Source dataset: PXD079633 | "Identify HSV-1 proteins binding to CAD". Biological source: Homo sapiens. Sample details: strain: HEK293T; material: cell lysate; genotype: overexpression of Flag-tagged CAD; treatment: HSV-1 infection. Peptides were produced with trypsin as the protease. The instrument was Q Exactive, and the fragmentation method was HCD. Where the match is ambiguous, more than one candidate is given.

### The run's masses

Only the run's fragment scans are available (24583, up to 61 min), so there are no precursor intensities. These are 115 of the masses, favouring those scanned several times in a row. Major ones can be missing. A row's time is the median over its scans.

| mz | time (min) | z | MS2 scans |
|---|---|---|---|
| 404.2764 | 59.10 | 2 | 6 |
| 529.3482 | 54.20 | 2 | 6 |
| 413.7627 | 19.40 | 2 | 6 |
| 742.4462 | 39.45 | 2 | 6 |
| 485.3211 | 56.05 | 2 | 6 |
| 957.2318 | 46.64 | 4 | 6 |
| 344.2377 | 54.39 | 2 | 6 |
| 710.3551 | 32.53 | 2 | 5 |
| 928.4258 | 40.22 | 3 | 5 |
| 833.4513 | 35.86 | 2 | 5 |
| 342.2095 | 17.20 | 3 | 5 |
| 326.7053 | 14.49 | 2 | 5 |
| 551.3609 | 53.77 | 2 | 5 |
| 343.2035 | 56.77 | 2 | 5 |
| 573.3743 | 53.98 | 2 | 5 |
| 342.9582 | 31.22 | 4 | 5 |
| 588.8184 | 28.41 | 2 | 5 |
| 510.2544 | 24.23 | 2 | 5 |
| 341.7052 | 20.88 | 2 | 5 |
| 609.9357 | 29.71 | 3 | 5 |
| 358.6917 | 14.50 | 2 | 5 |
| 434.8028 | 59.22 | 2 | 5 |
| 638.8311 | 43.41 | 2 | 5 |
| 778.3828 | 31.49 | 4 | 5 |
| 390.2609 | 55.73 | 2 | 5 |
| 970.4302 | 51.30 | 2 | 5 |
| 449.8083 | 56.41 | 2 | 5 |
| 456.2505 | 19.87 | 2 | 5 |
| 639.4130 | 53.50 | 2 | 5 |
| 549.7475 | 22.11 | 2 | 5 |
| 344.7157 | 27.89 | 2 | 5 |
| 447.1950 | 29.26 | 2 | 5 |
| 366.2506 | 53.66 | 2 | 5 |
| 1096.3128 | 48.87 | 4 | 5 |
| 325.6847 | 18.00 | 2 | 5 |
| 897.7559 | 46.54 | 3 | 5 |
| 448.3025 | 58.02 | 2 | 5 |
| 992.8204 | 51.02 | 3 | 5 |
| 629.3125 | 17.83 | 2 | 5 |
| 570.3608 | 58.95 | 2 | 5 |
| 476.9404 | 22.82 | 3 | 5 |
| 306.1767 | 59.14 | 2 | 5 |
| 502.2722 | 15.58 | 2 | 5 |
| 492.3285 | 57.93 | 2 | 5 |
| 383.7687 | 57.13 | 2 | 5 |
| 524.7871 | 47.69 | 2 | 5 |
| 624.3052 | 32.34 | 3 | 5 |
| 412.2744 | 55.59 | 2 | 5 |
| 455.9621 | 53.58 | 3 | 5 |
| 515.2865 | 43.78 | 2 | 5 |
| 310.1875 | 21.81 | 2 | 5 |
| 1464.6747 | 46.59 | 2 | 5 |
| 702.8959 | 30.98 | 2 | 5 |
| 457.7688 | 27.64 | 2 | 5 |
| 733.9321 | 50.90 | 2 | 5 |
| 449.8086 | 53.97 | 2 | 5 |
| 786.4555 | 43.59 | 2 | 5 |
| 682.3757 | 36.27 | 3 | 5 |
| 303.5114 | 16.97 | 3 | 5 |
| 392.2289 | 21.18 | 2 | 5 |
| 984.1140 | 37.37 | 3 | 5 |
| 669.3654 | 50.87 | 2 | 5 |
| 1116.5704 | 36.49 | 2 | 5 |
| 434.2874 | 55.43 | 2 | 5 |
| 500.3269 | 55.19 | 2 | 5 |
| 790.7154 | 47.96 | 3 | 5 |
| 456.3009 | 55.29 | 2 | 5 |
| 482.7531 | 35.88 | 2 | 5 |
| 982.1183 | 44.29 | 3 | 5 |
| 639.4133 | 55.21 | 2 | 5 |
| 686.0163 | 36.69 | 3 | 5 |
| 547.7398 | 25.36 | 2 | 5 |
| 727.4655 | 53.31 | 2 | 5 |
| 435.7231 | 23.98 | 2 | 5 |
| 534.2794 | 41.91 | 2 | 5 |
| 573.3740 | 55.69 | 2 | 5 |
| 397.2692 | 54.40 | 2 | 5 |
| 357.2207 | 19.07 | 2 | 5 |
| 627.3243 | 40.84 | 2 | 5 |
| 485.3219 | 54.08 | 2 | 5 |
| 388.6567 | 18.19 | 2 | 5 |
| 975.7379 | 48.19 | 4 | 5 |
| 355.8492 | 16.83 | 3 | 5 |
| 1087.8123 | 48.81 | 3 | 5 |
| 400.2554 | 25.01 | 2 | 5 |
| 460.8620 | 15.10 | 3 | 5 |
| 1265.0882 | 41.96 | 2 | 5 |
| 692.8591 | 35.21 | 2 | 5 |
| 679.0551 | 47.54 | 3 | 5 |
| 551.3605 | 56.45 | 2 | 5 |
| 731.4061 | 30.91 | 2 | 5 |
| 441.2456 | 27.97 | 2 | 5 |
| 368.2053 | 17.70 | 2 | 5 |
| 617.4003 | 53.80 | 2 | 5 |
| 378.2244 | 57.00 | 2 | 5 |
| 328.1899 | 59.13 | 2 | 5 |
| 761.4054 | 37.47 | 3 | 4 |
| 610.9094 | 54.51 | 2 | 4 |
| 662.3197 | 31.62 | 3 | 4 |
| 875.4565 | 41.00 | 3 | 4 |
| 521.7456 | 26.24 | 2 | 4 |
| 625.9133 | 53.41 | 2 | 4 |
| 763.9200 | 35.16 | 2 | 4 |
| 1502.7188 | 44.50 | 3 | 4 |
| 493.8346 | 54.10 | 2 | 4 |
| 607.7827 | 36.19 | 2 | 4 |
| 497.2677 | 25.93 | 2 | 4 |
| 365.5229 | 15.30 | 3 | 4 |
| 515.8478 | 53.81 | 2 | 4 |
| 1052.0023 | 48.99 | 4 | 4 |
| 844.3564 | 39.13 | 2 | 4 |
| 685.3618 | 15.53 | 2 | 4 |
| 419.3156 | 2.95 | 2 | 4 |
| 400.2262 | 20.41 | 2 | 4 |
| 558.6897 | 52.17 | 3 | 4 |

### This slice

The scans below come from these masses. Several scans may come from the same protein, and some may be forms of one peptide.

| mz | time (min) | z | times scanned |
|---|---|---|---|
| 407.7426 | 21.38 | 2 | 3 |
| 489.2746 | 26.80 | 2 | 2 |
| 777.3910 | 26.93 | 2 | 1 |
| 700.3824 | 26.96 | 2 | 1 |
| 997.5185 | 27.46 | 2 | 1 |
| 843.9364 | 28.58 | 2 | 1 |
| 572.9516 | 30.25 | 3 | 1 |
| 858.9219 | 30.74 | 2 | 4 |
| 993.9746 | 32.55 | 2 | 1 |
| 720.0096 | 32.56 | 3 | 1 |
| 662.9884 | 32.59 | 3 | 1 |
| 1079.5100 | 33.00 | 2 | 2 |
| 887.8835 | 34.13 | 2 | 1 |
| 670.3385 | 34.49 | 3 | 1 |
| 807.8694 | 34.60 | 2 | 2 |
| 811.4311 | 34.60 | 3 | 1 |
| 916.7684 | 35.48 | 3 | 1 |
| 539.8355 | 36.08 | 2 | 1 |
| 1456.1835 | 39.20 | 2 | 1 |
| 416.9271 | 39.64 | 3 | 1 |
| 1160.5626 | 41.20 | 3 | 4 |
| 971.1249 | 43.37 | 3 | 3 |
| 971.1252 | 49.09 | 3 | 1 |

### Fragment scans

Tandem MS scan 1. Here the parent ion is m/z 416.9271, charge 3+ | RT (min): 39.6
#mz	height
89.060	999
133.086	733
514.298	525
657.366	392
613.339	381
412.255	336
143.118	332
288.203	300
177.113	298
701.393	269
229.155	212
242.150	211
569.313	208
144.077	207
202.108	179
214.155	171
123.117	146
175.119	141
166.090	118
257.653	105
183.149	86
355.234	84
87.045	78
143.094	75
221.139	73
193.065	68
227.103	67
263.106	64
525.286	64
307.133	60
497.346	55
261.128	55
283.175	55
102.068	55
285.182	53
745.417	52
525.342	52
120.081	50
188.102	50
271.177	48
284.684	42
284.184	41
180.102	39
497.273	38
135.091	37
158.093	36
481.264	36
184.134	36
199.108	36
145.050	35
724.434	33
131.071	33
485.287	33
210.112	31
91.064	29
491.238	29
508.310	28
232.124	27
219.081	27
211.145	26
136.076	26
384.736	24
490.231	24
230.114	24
Candidate: (+57.02)-LALGIPLPELR
Reliability: 70%
Fragment assignments: 143.118 is a1; 158.093 is y1-NH3; 175.119 is y1; 214.155 is a2; 242.150 is b2; 257.653 is y4^2+; 271.177 is y2-NH3; 288.203 is y2; 355.234 is b3; 412.255 is b4; 497.273 is y4-NH3; 497.346 is a5; 514.298 is y4; 525.342 is b5; 724.434 is y6

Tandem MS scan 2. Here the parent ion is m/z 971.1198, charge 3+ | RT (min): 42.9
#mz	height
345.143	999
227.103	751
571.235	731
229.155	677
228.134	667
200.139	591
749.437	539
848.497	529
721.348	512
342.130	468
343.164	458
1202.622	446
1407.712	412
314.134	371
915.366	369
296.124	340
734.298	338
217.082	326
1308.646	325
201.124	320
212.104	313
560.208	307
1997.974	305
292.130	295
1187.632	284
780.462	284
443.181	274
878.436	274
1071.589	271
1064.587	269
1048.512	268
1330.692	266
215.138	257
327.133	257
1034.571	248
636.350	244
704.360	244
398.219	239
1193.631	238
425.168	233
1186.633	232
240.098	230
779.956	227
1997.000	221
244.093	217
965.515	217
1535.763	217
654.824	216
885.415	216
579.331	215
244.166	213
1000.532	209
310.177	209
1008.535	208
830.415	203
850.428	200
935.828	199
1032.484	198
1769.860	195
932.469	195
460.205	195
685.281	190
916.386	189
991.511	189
Candidate: VTQHLGIVGEC(+57.02)NVQYALNPESEQYY
Reliability: 99%
Fragment assignments: 201.124 is b2; 296.124 is internal PES-H2O; 314.134 is internal PES; 327.133 is y2-H2O; 345.143 is y2; 443.181 is internal PESE; 571.235 is internal PESEQ; 579.331 is b5; 636.350 is b6; 654.824 is b12^2+; 704.360 is b13^2+; 734.298 is internal PESEQY; 749.437 is b7; 848.497 is b8; 915.366 is y7; 1034.571 is b10; 1308.646 is b12; 1407.712 is b13; 1535.763 is b14; 1769.860 is b16; 1997.000 is b18

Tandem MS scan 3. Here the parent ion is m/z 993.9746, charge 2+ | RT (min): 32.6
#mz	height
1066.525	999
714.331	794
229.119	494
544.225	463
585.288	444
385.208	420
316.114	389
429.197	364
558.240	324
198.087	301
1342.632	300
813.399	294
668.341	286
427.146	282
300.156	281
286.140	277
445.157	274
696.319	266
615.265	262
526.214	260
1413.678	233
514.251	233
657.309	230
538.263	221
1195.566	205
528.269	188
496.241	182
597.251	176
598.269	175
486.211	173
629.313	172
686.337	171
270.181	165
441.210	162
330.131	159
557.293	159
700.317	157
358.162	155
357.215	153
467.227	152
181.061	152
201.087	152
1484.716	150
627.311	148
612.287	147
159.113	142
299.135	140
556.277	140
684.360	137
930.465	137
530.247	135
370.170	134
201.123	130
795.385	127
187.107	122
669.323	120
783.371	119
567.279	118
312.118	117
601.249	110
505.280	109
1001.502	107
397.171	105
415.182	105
Candidate: SVTGGTAAFEPSVDYC(+57.02)VVK
Reliability: 99%
Fragment assignments: 159.113 is a2; 187.107 is b2; 505.280 is y4; 556.277 is b7-H2O; 627.311 is b8-H2O; 668.341 is y5; 783.371 is y6; 1066.525 is y9; 1195.566 is y10; 1342.632 is y11; 1413.678 is y12; 1484.716 is y13

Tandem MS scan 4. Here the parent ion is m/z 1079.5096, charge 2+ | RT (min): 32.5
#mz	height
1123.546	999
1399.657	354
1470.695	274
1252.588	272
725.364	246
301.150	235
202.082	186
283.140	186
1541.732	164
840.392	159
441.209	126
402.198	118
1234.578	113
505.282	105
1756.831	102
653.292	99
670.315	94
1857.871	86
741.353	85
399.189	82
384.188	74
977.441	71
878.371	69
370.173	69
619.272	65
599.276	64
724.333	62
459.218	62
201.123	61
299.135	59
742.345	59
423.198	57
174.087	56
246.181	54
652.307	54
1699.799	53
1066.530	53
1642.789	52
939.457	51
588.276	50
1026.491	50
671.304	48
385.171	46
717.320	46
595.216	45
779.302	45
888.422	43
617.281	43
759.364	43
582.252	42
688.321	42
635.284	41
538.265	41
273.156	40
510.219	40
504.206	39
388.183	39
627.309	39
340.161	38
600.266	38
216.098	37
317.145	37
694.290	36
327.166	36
Candidate: no peptide assigned

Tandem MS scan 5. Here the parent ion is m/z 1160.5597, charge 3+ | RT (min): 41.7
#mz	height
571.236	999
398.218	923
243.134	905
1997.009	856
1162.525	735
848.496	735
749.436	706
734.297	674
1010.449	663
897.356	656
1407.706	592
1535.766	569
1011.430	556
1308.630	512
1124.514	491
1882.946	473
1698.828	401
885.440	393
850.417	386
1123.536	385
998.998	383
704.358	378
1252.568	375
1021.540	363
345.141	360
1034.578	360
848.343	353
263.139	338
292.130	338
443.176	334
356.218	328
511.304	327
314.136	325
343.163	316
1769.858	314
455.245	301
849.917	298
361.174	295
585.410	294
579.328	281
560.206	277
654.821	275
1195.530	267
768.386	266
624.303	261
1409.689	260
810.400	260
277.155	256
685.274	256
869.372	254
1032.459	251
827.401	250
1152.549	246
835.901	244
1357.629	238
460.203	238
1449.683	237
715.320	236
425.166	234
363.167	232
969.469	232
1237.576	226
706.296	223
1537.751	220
Against scan 2, this peptide measures about 568.32 Da heavier. The peaks in common include scan 2's b10, b12, b12^2+, b13, b13^2+, b14, b16 and b18.
Candidate: VTQHLGIVGEC(+57.02)NVQYALNPESEQYYIIEVN
Reliability: 90%
Fragment assignments: 314.136 is internal PES; 343.163 is y3-H2O; 345.141 is internal SEQ; 356.218 is internal IIE; 361.174 is y3; 363.167 is internal QYA; 443.176 is internal PESE; 571.236 is internal PESEQ; 579.328 is b5; 654.821 is b12^2+; 704.358 is b13^2+; 734.297 is internal PESEQY; 749.436 is b7; 768.386 is b14^2+; 848.496 is b8; 849.917 is b15^2+; 850.417 is b15^2+ iso1; 885.440 is b16^2+; 998.998 is b18^2+; 1034.578 is b10; 1152.549 is y9-H2O; 1308.630 is b12; 1407.706 is b13; 1535.766 is b14; 1698.828 is b15; 1769.858 is b16; 1882.946 is b17; 1997.009 is b18

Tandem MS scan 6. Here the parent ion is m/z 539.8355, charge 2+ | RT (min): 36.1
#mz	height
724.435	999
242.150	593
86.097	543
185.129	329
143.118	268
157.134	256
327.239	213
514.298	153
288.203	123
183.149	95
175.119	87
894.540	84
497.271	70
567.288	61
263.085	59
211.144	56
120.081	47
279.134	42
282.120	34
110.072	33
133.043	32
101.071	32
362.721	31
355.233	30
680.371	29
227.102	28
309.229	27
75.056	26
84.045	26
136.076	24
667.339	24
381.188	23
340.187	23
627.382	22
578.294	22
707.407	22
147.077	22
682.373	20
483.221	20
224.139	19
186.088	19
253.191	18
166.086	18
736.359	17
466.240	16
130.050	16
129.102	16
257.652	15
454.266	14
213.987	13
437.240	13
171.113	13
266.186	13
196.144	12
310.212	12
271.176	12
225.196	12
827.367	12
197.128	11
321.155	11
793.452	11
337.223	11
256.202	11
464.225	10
Candidate: ALGIPLPELR
Reliability: 99%
Fragment assignments: 84.045 is immonium E-H2O; 86.097 is immonium L/I; 143.118 is internal LG-CO; 157.134 is a2; 171.113 is internal LG; 175.119 is y1; 183.149 is internal IP-CO; 185.129 is b2; 211.144 is internal IP; 224.139 is b3-H2O; 227.102 is internal PE; 242.150 is b3; 271.176 is y2-NH3; 288.203 is y2; 327.239 is a4; 337.223 is b4-H2O; 340.187 is internal LPE; 355.233 is b4; 362.721 is y6^2+; 437.240 is internal PLPE; 497.271 is y4-NH3; 514.298 is y4; 627.382 is y5; 707.407 is y6-NH3; 724.435 is y6; 894.540 is y8

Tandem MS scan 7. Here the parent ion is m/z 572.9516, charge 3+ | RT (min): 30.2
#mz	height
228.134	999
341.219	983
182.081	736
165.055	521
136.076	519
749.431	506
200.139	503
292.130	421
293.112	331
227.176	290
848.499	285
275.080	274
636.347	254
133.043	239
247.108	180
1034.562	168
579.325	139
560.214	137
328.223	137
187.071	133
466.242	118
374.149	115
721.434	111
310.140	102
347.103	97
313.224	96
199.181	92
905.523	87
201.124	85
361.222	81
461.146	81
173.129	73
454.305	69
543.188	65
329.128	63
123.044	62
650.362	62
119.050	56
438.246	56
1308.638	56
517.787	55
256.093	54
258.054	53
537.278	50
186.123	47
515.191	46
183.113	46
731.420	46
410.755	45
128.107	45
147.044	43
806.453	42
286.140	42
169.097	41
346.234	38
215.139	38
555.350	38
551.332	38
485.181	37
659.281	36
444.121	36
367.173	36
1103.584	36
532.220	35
Relative to scan 2, this peptide measures about 1194.50 Da lighter. Shared peaks include that scan's b2, b5, b6, b7, b8, b10 and b12.
Candidate: VTQHLGIVGEC(+57.02)NVQY
Reliability: 99%
Fragment assignments: 133.043 is immonium C(cam); 136.076 is immonium Y; 173.129 is a2; 182.081 is y1; 183.113 is b2-H2O; 201.124 is b2; 286.140 is internal VGE; 292.130 is y2-H2O; 293.112 is y2-NH3; 310.140 is y2; 347.103 is internal GEC(+57.02); 367.173 is internal TQH; 374.149 is internal C(+57.02)NV; 438.246 is a4; 461.146 is internal GEC(+57.02)N; 466.242 is b4; 517.787 is b10^2+; 551.332 is a5; 579.325 is b5; 636.347 is b6; 721.434 is a7; 731.420 is b7-H2O; 749.431 is b7; 848.499 is b8; 905.523 is b9; 1034.562 is b10; 1308.638 is b12

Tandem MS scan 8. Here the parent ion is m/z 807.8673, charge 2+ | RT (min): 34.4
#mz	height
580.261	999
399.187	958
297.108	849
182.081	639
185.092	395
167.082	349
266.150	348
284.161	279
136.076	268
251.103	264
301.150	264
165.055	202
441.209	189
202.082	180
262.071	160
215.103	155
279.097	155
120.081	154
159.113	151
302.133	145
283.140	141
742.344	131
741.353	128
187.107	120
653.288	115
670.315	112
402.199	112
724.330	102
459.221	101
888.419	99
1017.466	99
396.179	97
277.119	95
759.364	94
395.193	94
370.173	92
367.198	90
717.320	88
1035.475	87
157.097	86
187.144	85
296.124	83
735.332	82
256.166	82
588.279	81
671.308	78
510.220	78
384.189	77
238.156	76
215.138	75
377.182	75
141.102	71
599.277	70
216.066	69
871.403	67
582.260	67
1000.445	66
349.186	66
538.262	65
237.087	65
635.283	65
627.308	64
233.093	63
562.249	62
Candidate: NSVTGGTAAFEPSVDY
Reliability: 99%
Fragment assignments: 120.081 is immonium F; 136.076 is immonium Y; 157.097 is internal PS-CO; 159.113 is internal SV-CO; 167.082 is internal PS-H2O; 182.081 is y1; 185.092 is internal PS; 187.107 is internal SV; 202.082 is b2; 215.103 is internal VD; 266.150 is internal PSV-H2O; 277.119 is internal FE; 279.097 is y2-H2O; 283.140 is b3-H2O; 284.161 is internal PSV; 297.108 is y2; 301.150 is b3; 302.133 is internal SVD; 384.189 is b4-H2O; 396.179 is y3; 399.187 is internal PSVD; 402.199 is b4; 441.209 is b5-H2O; 459.221 is b5; 562.249 is y5-H2O; 580.261 is y5; 599.277 is b7-H2O; 670.315 is b8-H2O; 741.353 is b9-H2O; 742.344 is b9-NH3; 759.364 is b9; 888.419 is b10-H2O; 1017.466 is b11-H2O; 1035.475 is b11

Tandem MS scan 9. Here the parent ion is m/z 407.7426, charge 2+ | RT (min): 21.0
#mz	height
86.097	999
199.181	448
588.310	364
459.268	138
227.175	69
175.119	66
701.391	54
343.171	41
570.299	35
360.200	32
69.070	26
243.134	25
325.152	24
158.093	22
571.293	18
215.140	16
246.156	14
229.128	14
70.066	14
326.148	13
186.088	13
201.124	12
Candidate: IIEVNAR
Reliability: 99%
Fragment assignments: 86.097 is immonium L/I; 158.093 is y1-NH3; 175.119 is y1; 186.088 is internal NA; 199.181 is a2; 215.140 is internal IE-CO; 227.175 is b2; 229.128 is y2-NH3; 243.134 is internal IE; 246.156 is y2; 343.171 is y3-NH3; 360.200 is y3; 459.268 is y4; 570.299 is y5-H2O; 588.310 is y5; 701.391 is y6

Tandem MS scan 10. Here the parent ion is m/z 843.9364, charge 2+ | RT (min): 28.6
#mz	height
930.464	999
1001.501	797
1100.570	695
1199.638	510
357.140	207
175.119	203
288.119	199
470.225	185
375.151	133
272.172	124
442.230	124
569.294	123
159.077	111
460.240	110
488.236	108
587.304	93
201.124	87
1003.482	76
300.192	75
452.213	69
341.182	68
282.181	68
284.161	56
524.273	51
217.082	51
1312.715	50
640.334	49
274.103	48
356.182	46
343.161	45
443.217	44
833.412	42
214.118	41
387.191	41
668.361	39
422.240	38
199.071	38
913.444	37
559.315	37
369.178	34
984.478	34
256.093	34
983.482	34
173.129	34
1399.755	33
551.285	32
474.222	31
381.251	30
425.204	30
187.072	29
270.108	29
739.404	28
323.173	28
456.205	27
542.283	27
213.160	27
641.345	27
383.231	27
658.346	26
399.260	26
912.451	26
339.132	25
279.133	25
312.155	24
Candidate: TGESIVVAPSQTLNDR
Reliability: 99%
Fragment assignments: 159.077 is b2; 173.129 is internal SI-CO; 175.119 is y1; 187.072 is internal GE; 199.071 is internal ES-H2O; 201.124 is internal SI; 213.160 is internal IV; 217.082 is internal ES; 256.093 is internal GES-H2O; 270.108 is b3-H2O; 274.103 is internal GES; 282.181 is internal SIV-H2O; 288.119 is b3; 300.192 is internal SIV; 343.161 is internal LND; 357.140 is b4-H2O; 375.151 is b4; 387.191 is internal GESI; 399.260 is internal SIVV; 460.240 is a5; 470.225 is b5-H2O; 488.236 is b5; 569.294 is b6-H2O; 587.304 is b6; 668.361 is b7-H2O; 739.404 is b8-H2O; 833.412 is y7; 912.451 is y8-H2O; 913.444 is y8-NH3; 930.464 is y8; 984.478 is y9-NH3; 1001.501 is y9; 1100.570 is y10; 1199.638 is y11; 1312.715 is y12; 1399.755 is y13

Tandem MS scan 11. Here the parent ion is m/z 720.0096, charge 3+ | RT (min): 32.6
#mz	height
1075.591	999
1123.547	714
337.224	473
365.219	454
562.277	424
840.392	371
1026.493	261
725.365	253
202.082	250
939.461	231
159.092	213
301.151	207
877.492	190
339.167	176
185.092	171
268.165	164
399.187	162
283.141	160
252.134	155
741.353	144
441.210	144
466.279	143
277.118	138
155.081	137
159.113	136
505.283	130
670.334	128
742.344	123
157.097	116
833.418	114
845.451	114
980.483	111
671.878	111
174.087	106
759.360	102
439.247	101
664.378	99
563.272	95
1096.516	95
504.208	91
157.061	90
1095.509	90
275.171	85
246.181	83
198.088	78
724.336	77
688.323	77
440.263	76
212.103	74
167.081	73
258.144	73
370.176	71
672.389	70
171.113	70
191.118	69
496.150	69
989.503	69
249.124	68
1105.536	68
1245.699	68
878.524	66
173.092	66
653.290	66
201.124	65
Candidate: NSVTGGTAAFEPSVD(+57.02)YC(+57.02)VVK
Reliability: 35%
Fragment assignments: 174.087 is a2; 202.082 is b2; 246.181 is y2; 258.144 is internal VTG; 283.141 is b3-H2O; 301.151 is b3; 441.210 is b5-H2O; 496.150 is internal D(+57.02)YC(+57.02); 505.283 is y4; 562.277 is y9^2+; 688.323 is b8; 741.353 is b9-H2O; 742.344 is b9-NH3; 759.360 is b9; 840.392 is y6; 939.461 is y7; 1026.493 is y8; 1105.536 is y9-H2O; 1123.547 is y9

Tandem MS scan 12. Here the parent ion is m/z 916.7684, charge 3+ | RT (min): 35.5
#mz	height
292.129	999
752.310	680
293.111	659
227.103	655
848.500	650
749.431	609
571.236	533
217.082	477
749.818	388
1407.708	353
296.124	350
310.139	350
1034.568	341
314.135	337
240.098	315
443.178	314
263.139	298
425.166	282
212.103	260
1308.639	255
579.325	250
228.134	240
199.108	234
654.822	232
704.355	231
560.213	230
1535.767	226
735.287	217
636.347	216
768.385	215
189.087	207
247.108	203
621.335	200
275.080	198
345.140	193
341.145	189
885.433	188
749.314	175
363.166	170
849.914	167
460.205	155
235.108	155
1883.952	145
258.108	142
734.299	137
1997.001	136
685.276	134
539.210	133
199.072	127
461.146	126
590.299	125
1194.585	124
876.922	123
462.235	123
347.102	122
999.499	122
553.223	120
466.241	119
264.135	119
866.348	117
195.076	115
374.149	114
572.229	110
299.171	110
Against scan 2, this peptide measures about 163.05 Da lighter. Shared peaks include that scan's b8, b10, b12, b12^2+, b13, b13^2+, b14 and b18. Moved by the same mass: scan 2's y7 to 752.310 (y6 here).
Candidate: VTQHLGIVGEC(+57.02)NVQYALNPESEQY
Reliability: 99%
Fragment assignments: 189.087 is internal ES-CO; 199.072 is internal ES-H2O; 199.108 is internal PE-CO; 212.103 is internal NP; 217.082 is internal ES; 227.103 is internal PE; 228.134 is internal VQ; 235.108 is internal YA; 240.098 is internal EQ-H2O; 258.108 is internal EQ; 275.080 is internal C(+57.02)N; 292.129 is y2-H2O; 293.111 is y2-NH3; 296.124 is internal PES-H2O; 299.171 is internal ALN; 310.139 is y2; 314.135 is internal PES; 341.145 is internal NPE; 345.140 is internal SEQ; 347.102 is internal GEC(+57.02); 363.166 is internal QYA; 374.149 is internal C(+57.02)NV; 443.178 is internal PESE; 461.146 is internal GEC(+57.02)N; 462.235 is internal VQYA; 466.241 is b4; 571.236 is internal PESEQ; 579.325 is b5; 636.347 is b6; 654.822 is b12^2+; 704.355 is b13^2+; 734.299 is y6-H2O; 735.287 is y6-NH3; 749.431 is b7; 752.310 is y6; 768.385 is b14^2+; 848.500 is b8; 849.914 is b15^2+; 866.348 is y7; 876.922 is b16-NH3^2+; 885.433 is b16^2+; 1034.568 is b10; 1194.585 is b11; 1308.639 is b12; 1407.708 is b13; 1535.767 is b14; 1997.001 is b18

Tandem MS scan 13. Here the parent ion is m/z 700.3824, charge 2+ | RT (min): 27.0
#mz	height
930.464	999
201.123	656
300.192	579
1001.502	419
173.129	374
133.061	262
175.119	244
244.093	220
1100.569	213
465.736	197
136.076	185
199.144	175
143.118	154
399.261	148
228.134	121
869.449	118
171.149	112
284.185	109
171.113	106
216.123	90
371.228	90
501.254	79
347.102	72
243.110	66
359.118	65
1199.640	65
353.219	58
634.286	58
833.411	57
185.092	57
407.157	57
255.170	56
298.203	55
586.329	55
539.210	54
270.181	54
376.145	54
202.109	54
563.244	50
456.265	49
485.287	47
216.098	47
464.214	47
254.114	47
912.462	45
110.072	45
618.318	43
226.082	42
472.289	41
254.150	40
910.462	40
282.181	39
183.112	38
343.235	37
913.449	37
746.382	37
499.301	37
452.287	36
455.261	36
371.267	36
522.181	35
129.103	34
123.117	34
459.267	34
Relative to scan 10, this peptide measures about 287.11 Da lighter. Shared peaks include that scan's y1, y7, y8, y9, y10 and y11. Shifted by that mass: scan 10's b5 to 201.123 (b2 here), b6 to 300.192 (b3 here).
Candidate: SIVVAPSQTLNDR
Reliability: 99%
Fragment assignments: 143.118 is internal VA-CO; 171.113 is internal VA; 171.149 is internal VV-CO; 173.129 is a2; 175.119 is y1; 183.112 is b2-H2O; 185.092 is internal PS; 199.144 is internal VV; 201.123 is b2; 216.098 is internal SQ; 228.134 is internal LN; 270.181 is internal VVA; 282.181 is b3-H2O; 300.192 is b3; 371.267 is a4; 399.261 is b4; 452.287 is b5-H2O; 465.736 is y8^2+; 501.254 is y9^2+; 618.318 is y5; 746.382 is y6; 833.411 is y7; 912.462 is y8-H2O; 930.464 is y8; 1001.502 is y9; 1100.569 is y10; 1199.640 is y11

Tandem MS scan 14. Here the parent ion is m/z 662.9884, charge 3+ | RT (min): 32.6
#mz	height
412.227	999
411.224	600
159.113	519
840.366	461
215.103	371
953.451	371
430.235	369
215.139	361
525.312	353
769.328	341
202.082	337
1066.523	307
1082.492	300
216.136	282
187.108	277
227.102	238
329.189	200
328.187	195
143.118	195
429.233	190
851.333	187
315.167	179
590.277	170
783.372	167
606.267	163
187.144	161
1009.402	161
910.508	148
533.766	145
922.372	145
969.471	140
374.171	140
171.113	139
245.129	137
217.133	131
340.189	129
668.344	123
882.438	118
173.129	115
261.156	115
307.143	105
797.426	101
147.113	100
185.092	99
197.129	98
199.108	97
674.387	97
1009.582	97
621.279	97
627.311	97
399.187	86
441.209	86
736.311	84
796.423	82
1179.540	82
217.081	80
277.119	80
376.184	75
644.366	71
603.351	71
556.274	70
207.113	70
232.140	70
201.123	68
The same neutral mass as scan 3, at another charge and at about the same time. The peaks in common include scan 3's b2, y5, y6 and y9.
Candidate: SVTGGTAAFEPSVDYC(+57.02)VVK
Reliability: 90%
Fragment assignments: 147.113 is y1; 159.113 is a2; 173.129 is y3^2+; 187.108 is b2; 533.766 is y9^2+; 556.274 is b7-H2O; 627.311 is b8-H2O; 668.344 is y5; 783.372 is y6; 882.438 is y7; 969.471 is y8; 1066.523 is y9

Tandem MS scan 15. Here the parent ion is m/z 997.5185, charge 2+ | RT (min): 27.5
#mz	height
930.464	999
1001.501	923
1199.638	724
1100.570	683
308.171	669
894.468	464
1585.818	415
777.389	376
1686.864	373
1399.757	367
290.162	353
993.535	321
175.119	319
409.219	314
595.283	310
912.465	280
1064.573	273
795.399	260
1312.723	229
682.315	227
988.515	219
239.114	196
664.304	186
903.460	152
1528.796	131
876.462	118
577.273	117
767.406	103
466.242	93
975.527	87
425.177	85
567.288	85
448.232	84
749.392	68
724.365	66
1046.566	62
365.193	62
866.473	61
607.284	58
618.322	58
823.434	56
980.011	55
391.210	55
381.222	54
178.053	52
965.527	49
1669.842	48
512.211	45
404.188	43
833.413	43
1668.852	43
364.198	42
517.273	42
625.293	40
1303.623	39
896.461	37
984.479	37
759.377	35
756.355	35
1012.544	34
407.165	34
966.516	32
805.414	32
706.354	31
Relative to scan 10, this peptide measures about 307.16 Da heavier. The peaks in common include that scan's y1, y7, y8, y9, y10, y11, y12 and y13. Shifted by that mass: scan 10's b2 to 466.242 (b5 here), b3 to 595.283 (b6 here), b4 to 682.315 (b7 here), b5 to 795.399 (b8 here), b6 to 894.468 (b9 here).
Candidate: GIHTGESIVVAPSQTLNDR
Reliability: 99%
Fragment assignments: 175.119 is y1; 239.114 is internal HT; 290.162 is b3-H2O; 308.171 is b3; 381.222 is a4; 391.210 is b4-H2O; 404.188 is y3; 409.219 is b4; 425.177 is internal HTGE; 448.232 is b5-H2O; 466.242 is b5; 517.273 is y4; 567.288 is a6; 577.273 is b6-H2O; 595.283 is b6; 618.322 is y5; 664.304 is b7-H2O; 682.315 is b7; 767.406 is a8; 777.389 is b8-H2O; 795.399 is b8; 833.413 is y7; 866.473 is a9; 876.462 is b9-H2O; 894.468 is b9; 903.460 is y17-H2O^2+; 912.465 is y17^2+; 930.464 is y8; 975.527 is b10-H2O; 984.479 is y9-NH3; 988.515 is precursor-H2O^2+; 993.535 is b10; 1001.501 is y9; 1046.566 is b11-H2O; 1064.573 is b11; 1100.570 is y10; 1199.638 is y11; 1312.723 is y12; 1399.757 is y13; 1528.796 is y14; 1585.818 is y15; 1668.852 is y16-H2O; 1669.842 is y16-NH3; 1686.864 is y16

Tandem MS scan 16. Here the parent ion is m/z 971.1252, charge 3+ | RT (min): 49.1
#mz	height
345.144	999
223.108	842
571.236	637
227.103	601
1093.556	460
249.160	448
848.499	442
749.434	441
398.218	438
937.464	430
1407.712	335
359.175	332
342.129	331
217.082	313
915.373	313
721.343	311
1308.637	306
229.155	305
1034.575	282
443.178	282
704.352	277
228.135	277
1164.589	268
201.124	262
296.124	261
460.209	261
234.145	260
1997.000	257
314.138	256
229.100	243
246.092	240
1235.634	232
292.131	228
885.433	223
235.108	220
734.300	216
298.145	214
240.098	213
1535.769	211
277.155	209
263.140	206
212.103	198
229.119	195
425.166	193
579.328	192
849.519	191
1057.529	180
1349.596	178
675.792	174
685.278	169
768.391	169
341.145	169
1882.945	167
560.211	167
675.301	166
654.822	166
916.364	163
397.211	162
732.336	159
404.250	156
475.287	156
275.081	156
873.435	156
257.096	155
Same precursor as scan 2, but 6 min later. Shared peaks include that scan's b12, b12^2+, b13, b13^2+, b14, b18, y2 and y7.
Candidate: VTQHLGIVGEC(+57.02)NVQYALNPESEQYY
Reliability: 99%
Fragment assignments: 201.124 is b2; 341.145 is internal NPE; 345.144 is y2; 443.178 is internal PESE; 571.236 is internal PESEQ; 579.328 is b5; 654.822 is b12^2+; 704.352 is b13^2+; 734.300 is internal PESEQY; 749.434 is b7; 768.391 is b14^2+; 848.499 is b8; 885.433 is b16^2+; 915.373 is y7; 1034.575 is b10; 1308.637 is b12; 1407.712 is b13; 1535.769 is b14; 1882.945 is b17; 1997.000 is b18

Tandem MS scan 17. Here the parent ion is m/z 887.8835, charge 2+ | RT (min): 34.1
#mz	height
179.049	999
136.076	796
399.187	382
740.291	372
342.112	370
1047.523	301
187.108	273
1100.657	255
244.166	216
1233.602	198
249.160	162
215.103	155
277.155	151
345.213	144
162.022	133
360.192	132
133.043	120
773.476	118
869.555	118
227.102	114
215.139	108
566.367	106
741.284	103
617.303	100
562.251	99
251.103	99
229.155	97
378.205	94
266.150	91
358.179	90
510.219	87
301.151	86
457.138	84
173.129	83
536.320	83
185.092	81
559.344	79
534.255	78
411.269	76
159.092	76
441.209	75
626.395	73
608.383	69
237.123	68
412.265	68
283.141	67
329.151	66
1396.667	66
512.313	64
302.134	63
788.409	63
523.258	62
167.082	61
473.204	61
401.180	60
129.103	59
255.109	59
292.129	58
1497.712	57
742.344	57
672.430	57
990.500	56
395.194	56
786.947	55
Against scan 8, this peptide measures about 160.03 Da heavier. The peaks in common include scan 8's b3. Shifted by that mass: that scan's y1 to 342.112 (y2 here), y2 to 457.138 (y3 here), y5 to 740.291 (y6 here).
Candidate: NSVTGGTAAFEPSVDYC(+57.02)
Reliability: 90%
Fragment assignments: 133.043 is immonium C(cam); 136.076 is immonium Y; 179.049 is y1; 283.141 is b3-H2O; 301.151 is b3; 302.134 is internal SVD; 342.112 is y2; 399.187 is internal PSVD; 441.209 is b5-H2O; 457.138 is y3; 562.251 is internal PSVDY; 740.291 is y6

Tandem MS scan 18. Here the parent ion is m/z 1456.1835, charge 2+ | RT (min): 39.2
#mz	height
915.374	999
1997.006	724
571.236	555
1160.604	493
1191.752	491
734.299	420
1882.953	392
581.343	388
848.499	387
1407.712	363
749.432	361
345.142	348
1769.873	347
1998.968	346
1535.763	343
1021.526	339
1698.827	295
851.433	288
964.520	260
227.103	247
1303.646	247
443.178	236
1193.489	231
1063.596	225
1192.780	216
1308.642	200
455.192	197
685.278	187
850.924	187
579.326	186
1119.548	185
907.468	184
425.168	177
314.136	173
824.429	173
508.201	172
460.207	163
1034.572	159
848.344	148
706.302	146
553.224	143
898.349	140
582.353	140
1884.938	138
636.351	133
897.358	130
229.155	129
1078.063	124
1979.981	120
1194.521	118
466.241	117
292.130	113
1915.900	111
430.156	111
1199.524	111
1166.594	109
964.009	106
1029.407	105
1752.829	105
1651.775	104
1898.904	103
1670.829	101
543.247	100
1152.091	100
The same neutral mass as scan 16, in a different charge state, but 10 min earlier. Shared peaks include that scan's b10, b12, b13, b14, b17, b18, y2 and y7.
Candidate: VTQHLGIVGEC(+57.02)NVQYALNPESEQYY
Reliability: 99%
Fragment assignments: 314.136 is internal PES; 345.142 is y2; 443.178 is internal PESE; 455.192 is y3-H2O; 466.241 is b4; 508.201 is internal SEQY; 571.236 is internal PESEQ; 579.326 is b5; 636.351 is b6; 734.299 is internal PESEQY; 749.432 is b7; 848.499 is b8; 897.358 is y7-H2O; 898.349 is y7-NH3; 915.374 is y7; 1029.407 is y8; 1034.572 is b10; 1308.642 is b12; 1407.712 is b13; 1535.763 is b14; 1670.829 is a15; 1698.827 is b15; 1752.829 is b16-NH3; 1769.873 is b16; 1882.953 is b17; 1979.981 is b18-NH3; 1997.006 is b18

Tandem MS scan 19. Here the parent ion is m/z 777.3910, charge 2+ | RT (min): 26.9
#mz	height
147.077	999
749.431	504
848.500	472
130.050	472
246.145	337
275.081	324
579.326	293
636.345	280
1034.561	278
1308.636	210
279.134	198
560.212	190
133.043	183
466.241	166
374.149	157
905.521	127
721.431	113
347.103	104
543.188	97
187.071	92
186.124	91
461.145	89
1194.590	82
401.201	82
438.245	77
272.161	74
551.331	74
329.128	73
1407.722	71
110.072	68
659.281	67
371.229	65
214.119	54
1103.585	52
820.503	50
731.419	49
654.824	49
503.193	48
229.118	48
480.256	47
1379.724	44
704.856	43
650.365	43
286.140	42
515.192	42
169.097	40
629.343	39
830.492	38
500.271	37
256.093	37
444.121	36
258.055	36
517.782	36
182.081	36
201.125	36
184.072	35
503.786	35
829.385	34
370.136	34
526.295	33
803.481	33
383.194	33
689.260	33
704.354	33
Compared with scan 7, the neutral mass is about 163.07 Da lighter. Shared peaks include that scan's b5, b6, b7, b8, b9, b10, b10^2+ and b12. Shifted by that mass: scan 7's y2 to 147.077 (y1 here).
Candidate: VTQHLGIVGEC(+57.02)NVQ
Reliability: 99%
Fragment assignments: 110.072 is immonium H; 130.050 is y1-NH3; 133.043 is immonium C(cam); 147.077 is y1; 186.124 is internal NV-CO; 187.071 is internal GE; 201.125 is b2; 214.119 is internal NV; 229.118 is y2-NH3; 246.145 is y2; 275.081 is internal C(+57.02)N; 286.140 is internal VGE; 347.103 is internal GEC(+57.02); 374.149 is internal C(+57.02)NV; 438.245 is a4; 461.145 is internal GEC(+57.02)N; 466.241 is b4; 480.256 is internal TQHL; 503.193 is y4-NH3; 517.782 is b10^2+; 551.331 is a5; 579.326 is b5; 636.345 is b6; 654.824 is b12^2+; 689.260 is y6-NH3; 704.354 is b13^2+; 704.856 is b13^2+ iso1; 721.431 is a7; 731.419 is b7-H2O; 749.431 is b7; 820.503 is a8; 830.492 is b8-H2O; 848.500 is b8; 905.521 is b9; 1034.561 is b10; 1194.590 is b11; 1308.636 is b12

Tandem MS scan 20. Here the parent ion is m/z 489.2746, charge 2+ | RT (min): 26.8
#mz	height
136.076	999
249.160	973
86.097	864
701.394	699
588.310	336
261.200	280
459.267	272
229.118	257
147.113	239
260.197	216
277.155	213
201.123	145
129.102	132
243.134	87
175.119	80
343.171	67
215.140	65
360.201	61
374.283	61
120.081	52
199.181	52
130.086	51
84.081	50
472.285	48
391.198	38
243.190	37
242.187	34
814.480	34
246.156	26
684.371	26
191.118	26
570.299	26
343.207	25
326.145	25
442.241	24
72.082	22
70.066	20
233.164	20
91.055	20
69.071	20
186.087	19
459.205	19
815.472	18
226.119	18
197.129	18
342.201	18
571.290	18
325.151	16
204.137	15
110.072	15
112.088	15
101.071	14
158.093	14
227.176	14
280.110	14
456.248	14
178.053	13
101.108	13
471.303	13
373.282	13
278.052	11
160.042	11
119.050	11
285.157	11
Against scan 9, this peptide measures about 163.06 Da heavier. The peaks in common include that scan's y1, y2, y3, y4, y5 and y6.
Candidate: YIIEVNAR
Reliability: 99%
Fragment assignments: 72.082 is immonium V; 86.097 is immonium L/I; 112.088 is immonium R-NH3; 136.076 is immonium Y; 158.093 is y1-NH3; 175.119 is y1; 186.087 is internal NA; 199.181 is internal II-CO; 201.123 is internal EV-CO; 215.140 is internal IE-CO; 227.176 is internal II; 229.118 is internal EV; 243.134 is internal IE; 246.156 is y2; 249.160 is a2; 277.155 is b2; 285.157 is internal VNA; 342.201 is internal IEV; 343.171 is y3-NH3; 360.201 is y3; 442.241 is y4-NH3; 456.248 is internal IEVN; 459.267 is y4; 570.299 is y5-H2O; 588.310 is y5; 684.371 is y6-NH3; 701.394 is y6; 814.480 is y7

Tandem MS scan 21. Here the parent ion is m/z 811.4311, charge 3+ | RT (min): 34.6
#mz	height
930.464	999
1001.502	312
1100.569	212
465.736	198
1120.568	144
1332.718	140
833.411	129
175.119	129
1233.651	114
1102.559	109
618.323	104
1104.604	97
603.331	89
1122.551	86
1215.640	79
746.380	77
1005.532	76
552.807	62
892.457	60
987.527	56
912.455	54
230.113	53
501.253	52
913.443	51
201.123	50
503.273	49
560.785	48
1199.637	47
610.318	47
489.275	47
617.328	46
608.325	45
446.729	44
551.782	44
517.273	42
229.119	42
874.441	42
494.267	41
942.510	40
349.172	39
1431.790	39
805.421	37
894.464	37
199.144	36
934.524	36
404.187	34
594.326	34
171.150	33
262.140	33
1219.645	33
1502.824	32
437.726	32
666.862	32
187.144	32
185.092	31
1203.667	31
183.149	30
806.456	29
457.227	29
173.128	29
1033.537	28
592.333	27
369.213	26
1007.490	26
Relative to scan 15, this peptide measures about 438.25 Da heavier. Shared peaks include that scan's y3, y4, y5, y7, y8, y9, y10 and y11. Shifted by that mass: scan 15's b6 to 1033.537 (b10 here), b7 to 1120.568 (b11 here), b8 to 1233.651 (b12 here), b9 to 1332.718 (b13 here), b10 to 1431.790 (b14 here).
Candidate: LDPLGIHTGESIVVAPSQTLNDR
Reliability: 99%
Fragment assignments: 171.150 is internal VV-CO; 175.119 is y1; 185.092 is internal PS; 199.144 is internal VV; 201.123 is a2; 229.119 is b2; 230.113 is internal QT; 404.187 is y3; 457.227 is y8-NH3^2+; 465.736 is y8^2+; 501.253 is y9^2+; 517.273 is y4; 551.782 is b11-H2O^2+; 560.785 is b11^2+; 608.325 is b12-H2O^2+; 617.328 is b12^2+; 618.323 is y5; 666.862 is b13^2+; 746.380 is y6; 805.421 is precursor-H2O^3+; 833.411 is y7; 913.443 is y8-NH3; 930.464 is y8; 1001.502 is y9; 1005.532 is a10; 1033.537 is b10; 1100.569 is y10; 1102.559 is b11-H2O; 1120.568 is b11; 1199.637 is y11; 1215.640 is b12-H2O; 1233.651 is b12; 1332.718 is b13; 1431.790 is b14; 1502.824 is b15

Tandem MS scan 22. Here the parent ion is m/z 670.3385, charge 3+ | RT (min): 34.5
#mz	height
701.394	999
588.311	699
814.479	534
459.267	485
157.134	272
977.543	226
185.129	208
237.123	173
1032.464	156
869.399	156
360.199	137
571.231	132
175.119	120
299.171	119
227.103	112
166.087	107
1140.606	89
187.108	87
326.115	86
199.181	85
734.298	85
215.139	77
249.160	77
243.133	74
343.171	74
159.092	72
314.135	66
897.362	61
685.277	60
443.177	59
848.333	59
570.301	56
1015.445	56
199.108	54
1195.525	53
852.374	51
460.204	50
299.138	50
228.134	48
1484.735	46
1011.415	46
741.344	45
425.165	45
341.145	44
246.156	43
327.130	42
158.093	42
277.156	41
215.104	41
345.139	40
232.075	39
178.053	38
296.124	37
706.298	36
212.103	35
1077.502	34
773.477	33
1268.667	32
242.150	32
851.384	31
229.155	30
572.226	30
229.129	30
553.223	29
Against scan 20, this peptide measures about 1031.46 Da heavier. The peaks in common include scan 20's y1, y2, y3, y4, y5, y6 and y7.
Candidate: ALNPESEQYYIIEVNAR
Reliability: 99%
Fragment assignments: 157.134 is a2; 158.093 is y1-NH3; 175.119 is y1; 185.129 is b2; 199.108 is internal PE-CO; 212.103 is internal NP; 215.139 is internal IE-CO; 227.103 is internal PE; 228.134 is internal LN; 229.129 is y2-NH3; 243.133 is internal IE; 246.156 is y2; 249.160 is internal YI-CO; 277.156 is internal YI; 296.124 is internal PES-H2O; 299.171 is b3; 314.135 is internal PES; 327.130 is internal SEQ-H2O; 341.145 is internal NPE; 343.171 is y3-NH3; 345.139 is internal SEQ; 360.199 is y3; 443.177 is internal PESE; 459.267 is y4; 570.301 is y5-H2O; 588.311 is y5; 701.394 is y6; 734.298 is internal PESEQY; 741.344 is b7; 814.479 is y7; 851.384 is b8-H2O; 852.374 is b8-NH3; 869.399 is b8; 977.543 is y8; 1015.445 is b9-NH3; 1032.464 is b9; 1140.606 is y9; 1195.525 is b10; 1268.667 is y10; 1484.735 is y12

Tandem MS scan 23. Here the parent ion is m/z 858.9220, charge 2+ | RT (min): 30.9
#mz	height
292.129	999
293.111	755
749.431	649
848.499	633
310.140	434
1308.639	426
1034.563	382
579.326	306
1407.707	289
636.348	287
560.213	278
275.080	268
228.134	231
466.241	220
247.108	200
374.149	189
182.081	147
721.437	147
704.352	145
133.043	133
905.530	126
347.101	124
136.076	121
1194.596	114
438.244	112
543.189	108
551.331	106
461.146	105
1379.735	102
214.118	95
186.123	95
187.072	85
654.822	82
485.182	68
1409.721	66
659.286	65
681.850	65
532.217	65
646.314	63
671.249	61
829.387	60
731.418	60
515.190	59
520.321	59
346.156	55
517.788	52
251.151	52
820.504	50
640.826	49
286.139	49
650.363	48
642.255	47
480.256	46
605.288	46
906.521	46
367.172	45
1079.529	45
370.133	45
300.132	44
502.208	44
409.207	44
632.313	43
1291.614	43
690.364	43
The same neutral mass as scan 7, in a different charge state. Shared peaks include scan 7's b6, b7, b8, b10, b10^2+, b12, y1 and y2.
Candidate: VTQHLGIVGEC(+57.02)NVQY
Reliability: 99%
Fragment assignments: 133.043 is immonium C(cam); 136.076 is immonium Y; 182.081 is y1; 186.123 is internal NV-CO; 187.072 is internal GE; 214.118 is internal NV; 228.134 is internal VQ; 251.151 is internal HL; 275.080 is internal C(+57.02)N; 286.139 is internal VGE; 292.129 is y2-H2O; 293.111 is y2-NH3; 310.140 is y2; 347.101 is internal GEC(+57.02); 367.172 is internal TQH; 374.149 is internal C(+57.02)NV; 409.207 is y3; 438.244 is a4; 461.146 is internal GEC(+57.02)N; 466.241 is b4; 480.256 is internal TQHL; 502.208 is internal C(+57.02)NVQ; 517.788 is b10^2+; 551.331 is a5; 579.326 is b5; 636.348 is b6; 646.314 is b12-NH3^2+; 654.822 is b12^2+; 704.352 is b13^2+; 721.437 is a7; 731.418 is b7-H2O; 749.431 is b7; 820.504 is a8; 848.499 is b8; 1034.563 is b10; 1194.596 is b11; 1291.614 is b12-NH3; 1308.639 is b12; 1407.707 is b13

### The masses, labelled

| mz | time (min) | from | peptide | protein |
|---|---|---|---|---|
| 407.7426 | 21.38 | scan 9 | IIEVNAR | CAD (or a close relative) |
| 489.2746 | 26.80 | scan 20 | YIIEVNAR | CAD |
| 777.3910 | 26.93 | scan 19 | VTQHLGIVGEC(+57.02)NVQ | CAD |
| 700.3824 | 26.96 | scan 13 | SIVVAPSQTLNDR | CAD |
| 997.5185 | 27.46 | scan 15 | GIHTGESIVVAPSQTLNDR | CAD |
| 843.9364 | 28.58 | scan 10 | TGESIVVAPSQTLNDR | CAD |
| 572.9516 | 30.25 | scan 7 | VTQHLGIVGEC(+57.02)NVQY | CAD |
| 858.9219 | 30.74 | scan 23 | VTQHLGIVGEC(+57.02)NVQY | CAD |
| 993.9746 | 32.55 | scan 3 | SVTGGTAAFEPSVDYC(+57.02)VVK | CAD |
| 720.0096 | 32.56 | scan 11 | NSVTGGTAAFEPSVD(+57.02)YC(+57.02)VVK (only a guess) | CAD, if the peptide is right |
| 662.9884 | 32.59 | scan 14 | SVTGGTAAFEPSVDYC(+57.02)VVK | CAD |
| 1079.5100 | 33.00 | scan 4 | not assigned | - |
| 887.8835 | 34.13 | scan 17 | NSVTGGTAAFEPSVDYC(+57.02) | CAD |
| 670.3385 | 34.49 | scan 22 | ALNPESEQYYIIEVNAR | CAD |
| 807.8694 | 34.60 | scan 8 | NSVTGGTAAFEPSVDY | CAD |
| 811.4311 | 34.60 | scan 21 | LDPLGIHTGESIVVAPSQTLNDR | CAD |
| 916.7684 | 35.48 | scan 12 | VTQHLGIVGEC(+57.02)NVQYALNPESEQY | CAD |
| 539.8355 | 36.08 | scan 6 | ALGIPLPELR | CAD |
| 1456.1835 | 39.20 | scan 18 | VTQHLGIVGEC(+57.02)NVQYALNPESEQYY | CAD |
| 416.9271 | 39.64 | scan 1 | (+57.02)-LALGIPLPELR (uncertain) | CAD, if the peptide is right |
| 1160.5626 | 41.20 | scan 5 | VTQHLGIVGEC(+57.02)NVQYALNPESEQYYIIEVN | CAD |
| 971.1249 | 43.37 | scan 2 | VTQHLGIVGEC(+57.02)NVQYALNPESEQYY | CAD |
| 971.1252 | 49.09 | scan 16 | VTQHLGIVGEC(+57.02)NVQYALNPESEQYY | CAD |

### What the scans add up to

- Scans 2, 3, 5, 6, 7, 8, 9, 10, 12, 13, 14, 15, 16, 17, 18, 19, 20, 21, 22 and 23: 16 peptides of Multifunctional protein CAD (CAD, P27708). These scans cover residues 621-643, 655-686 and 710-739 of its 2225 residues. 1 of the peptides could also come from a close relative. Scans 1 and 11 may belong here too.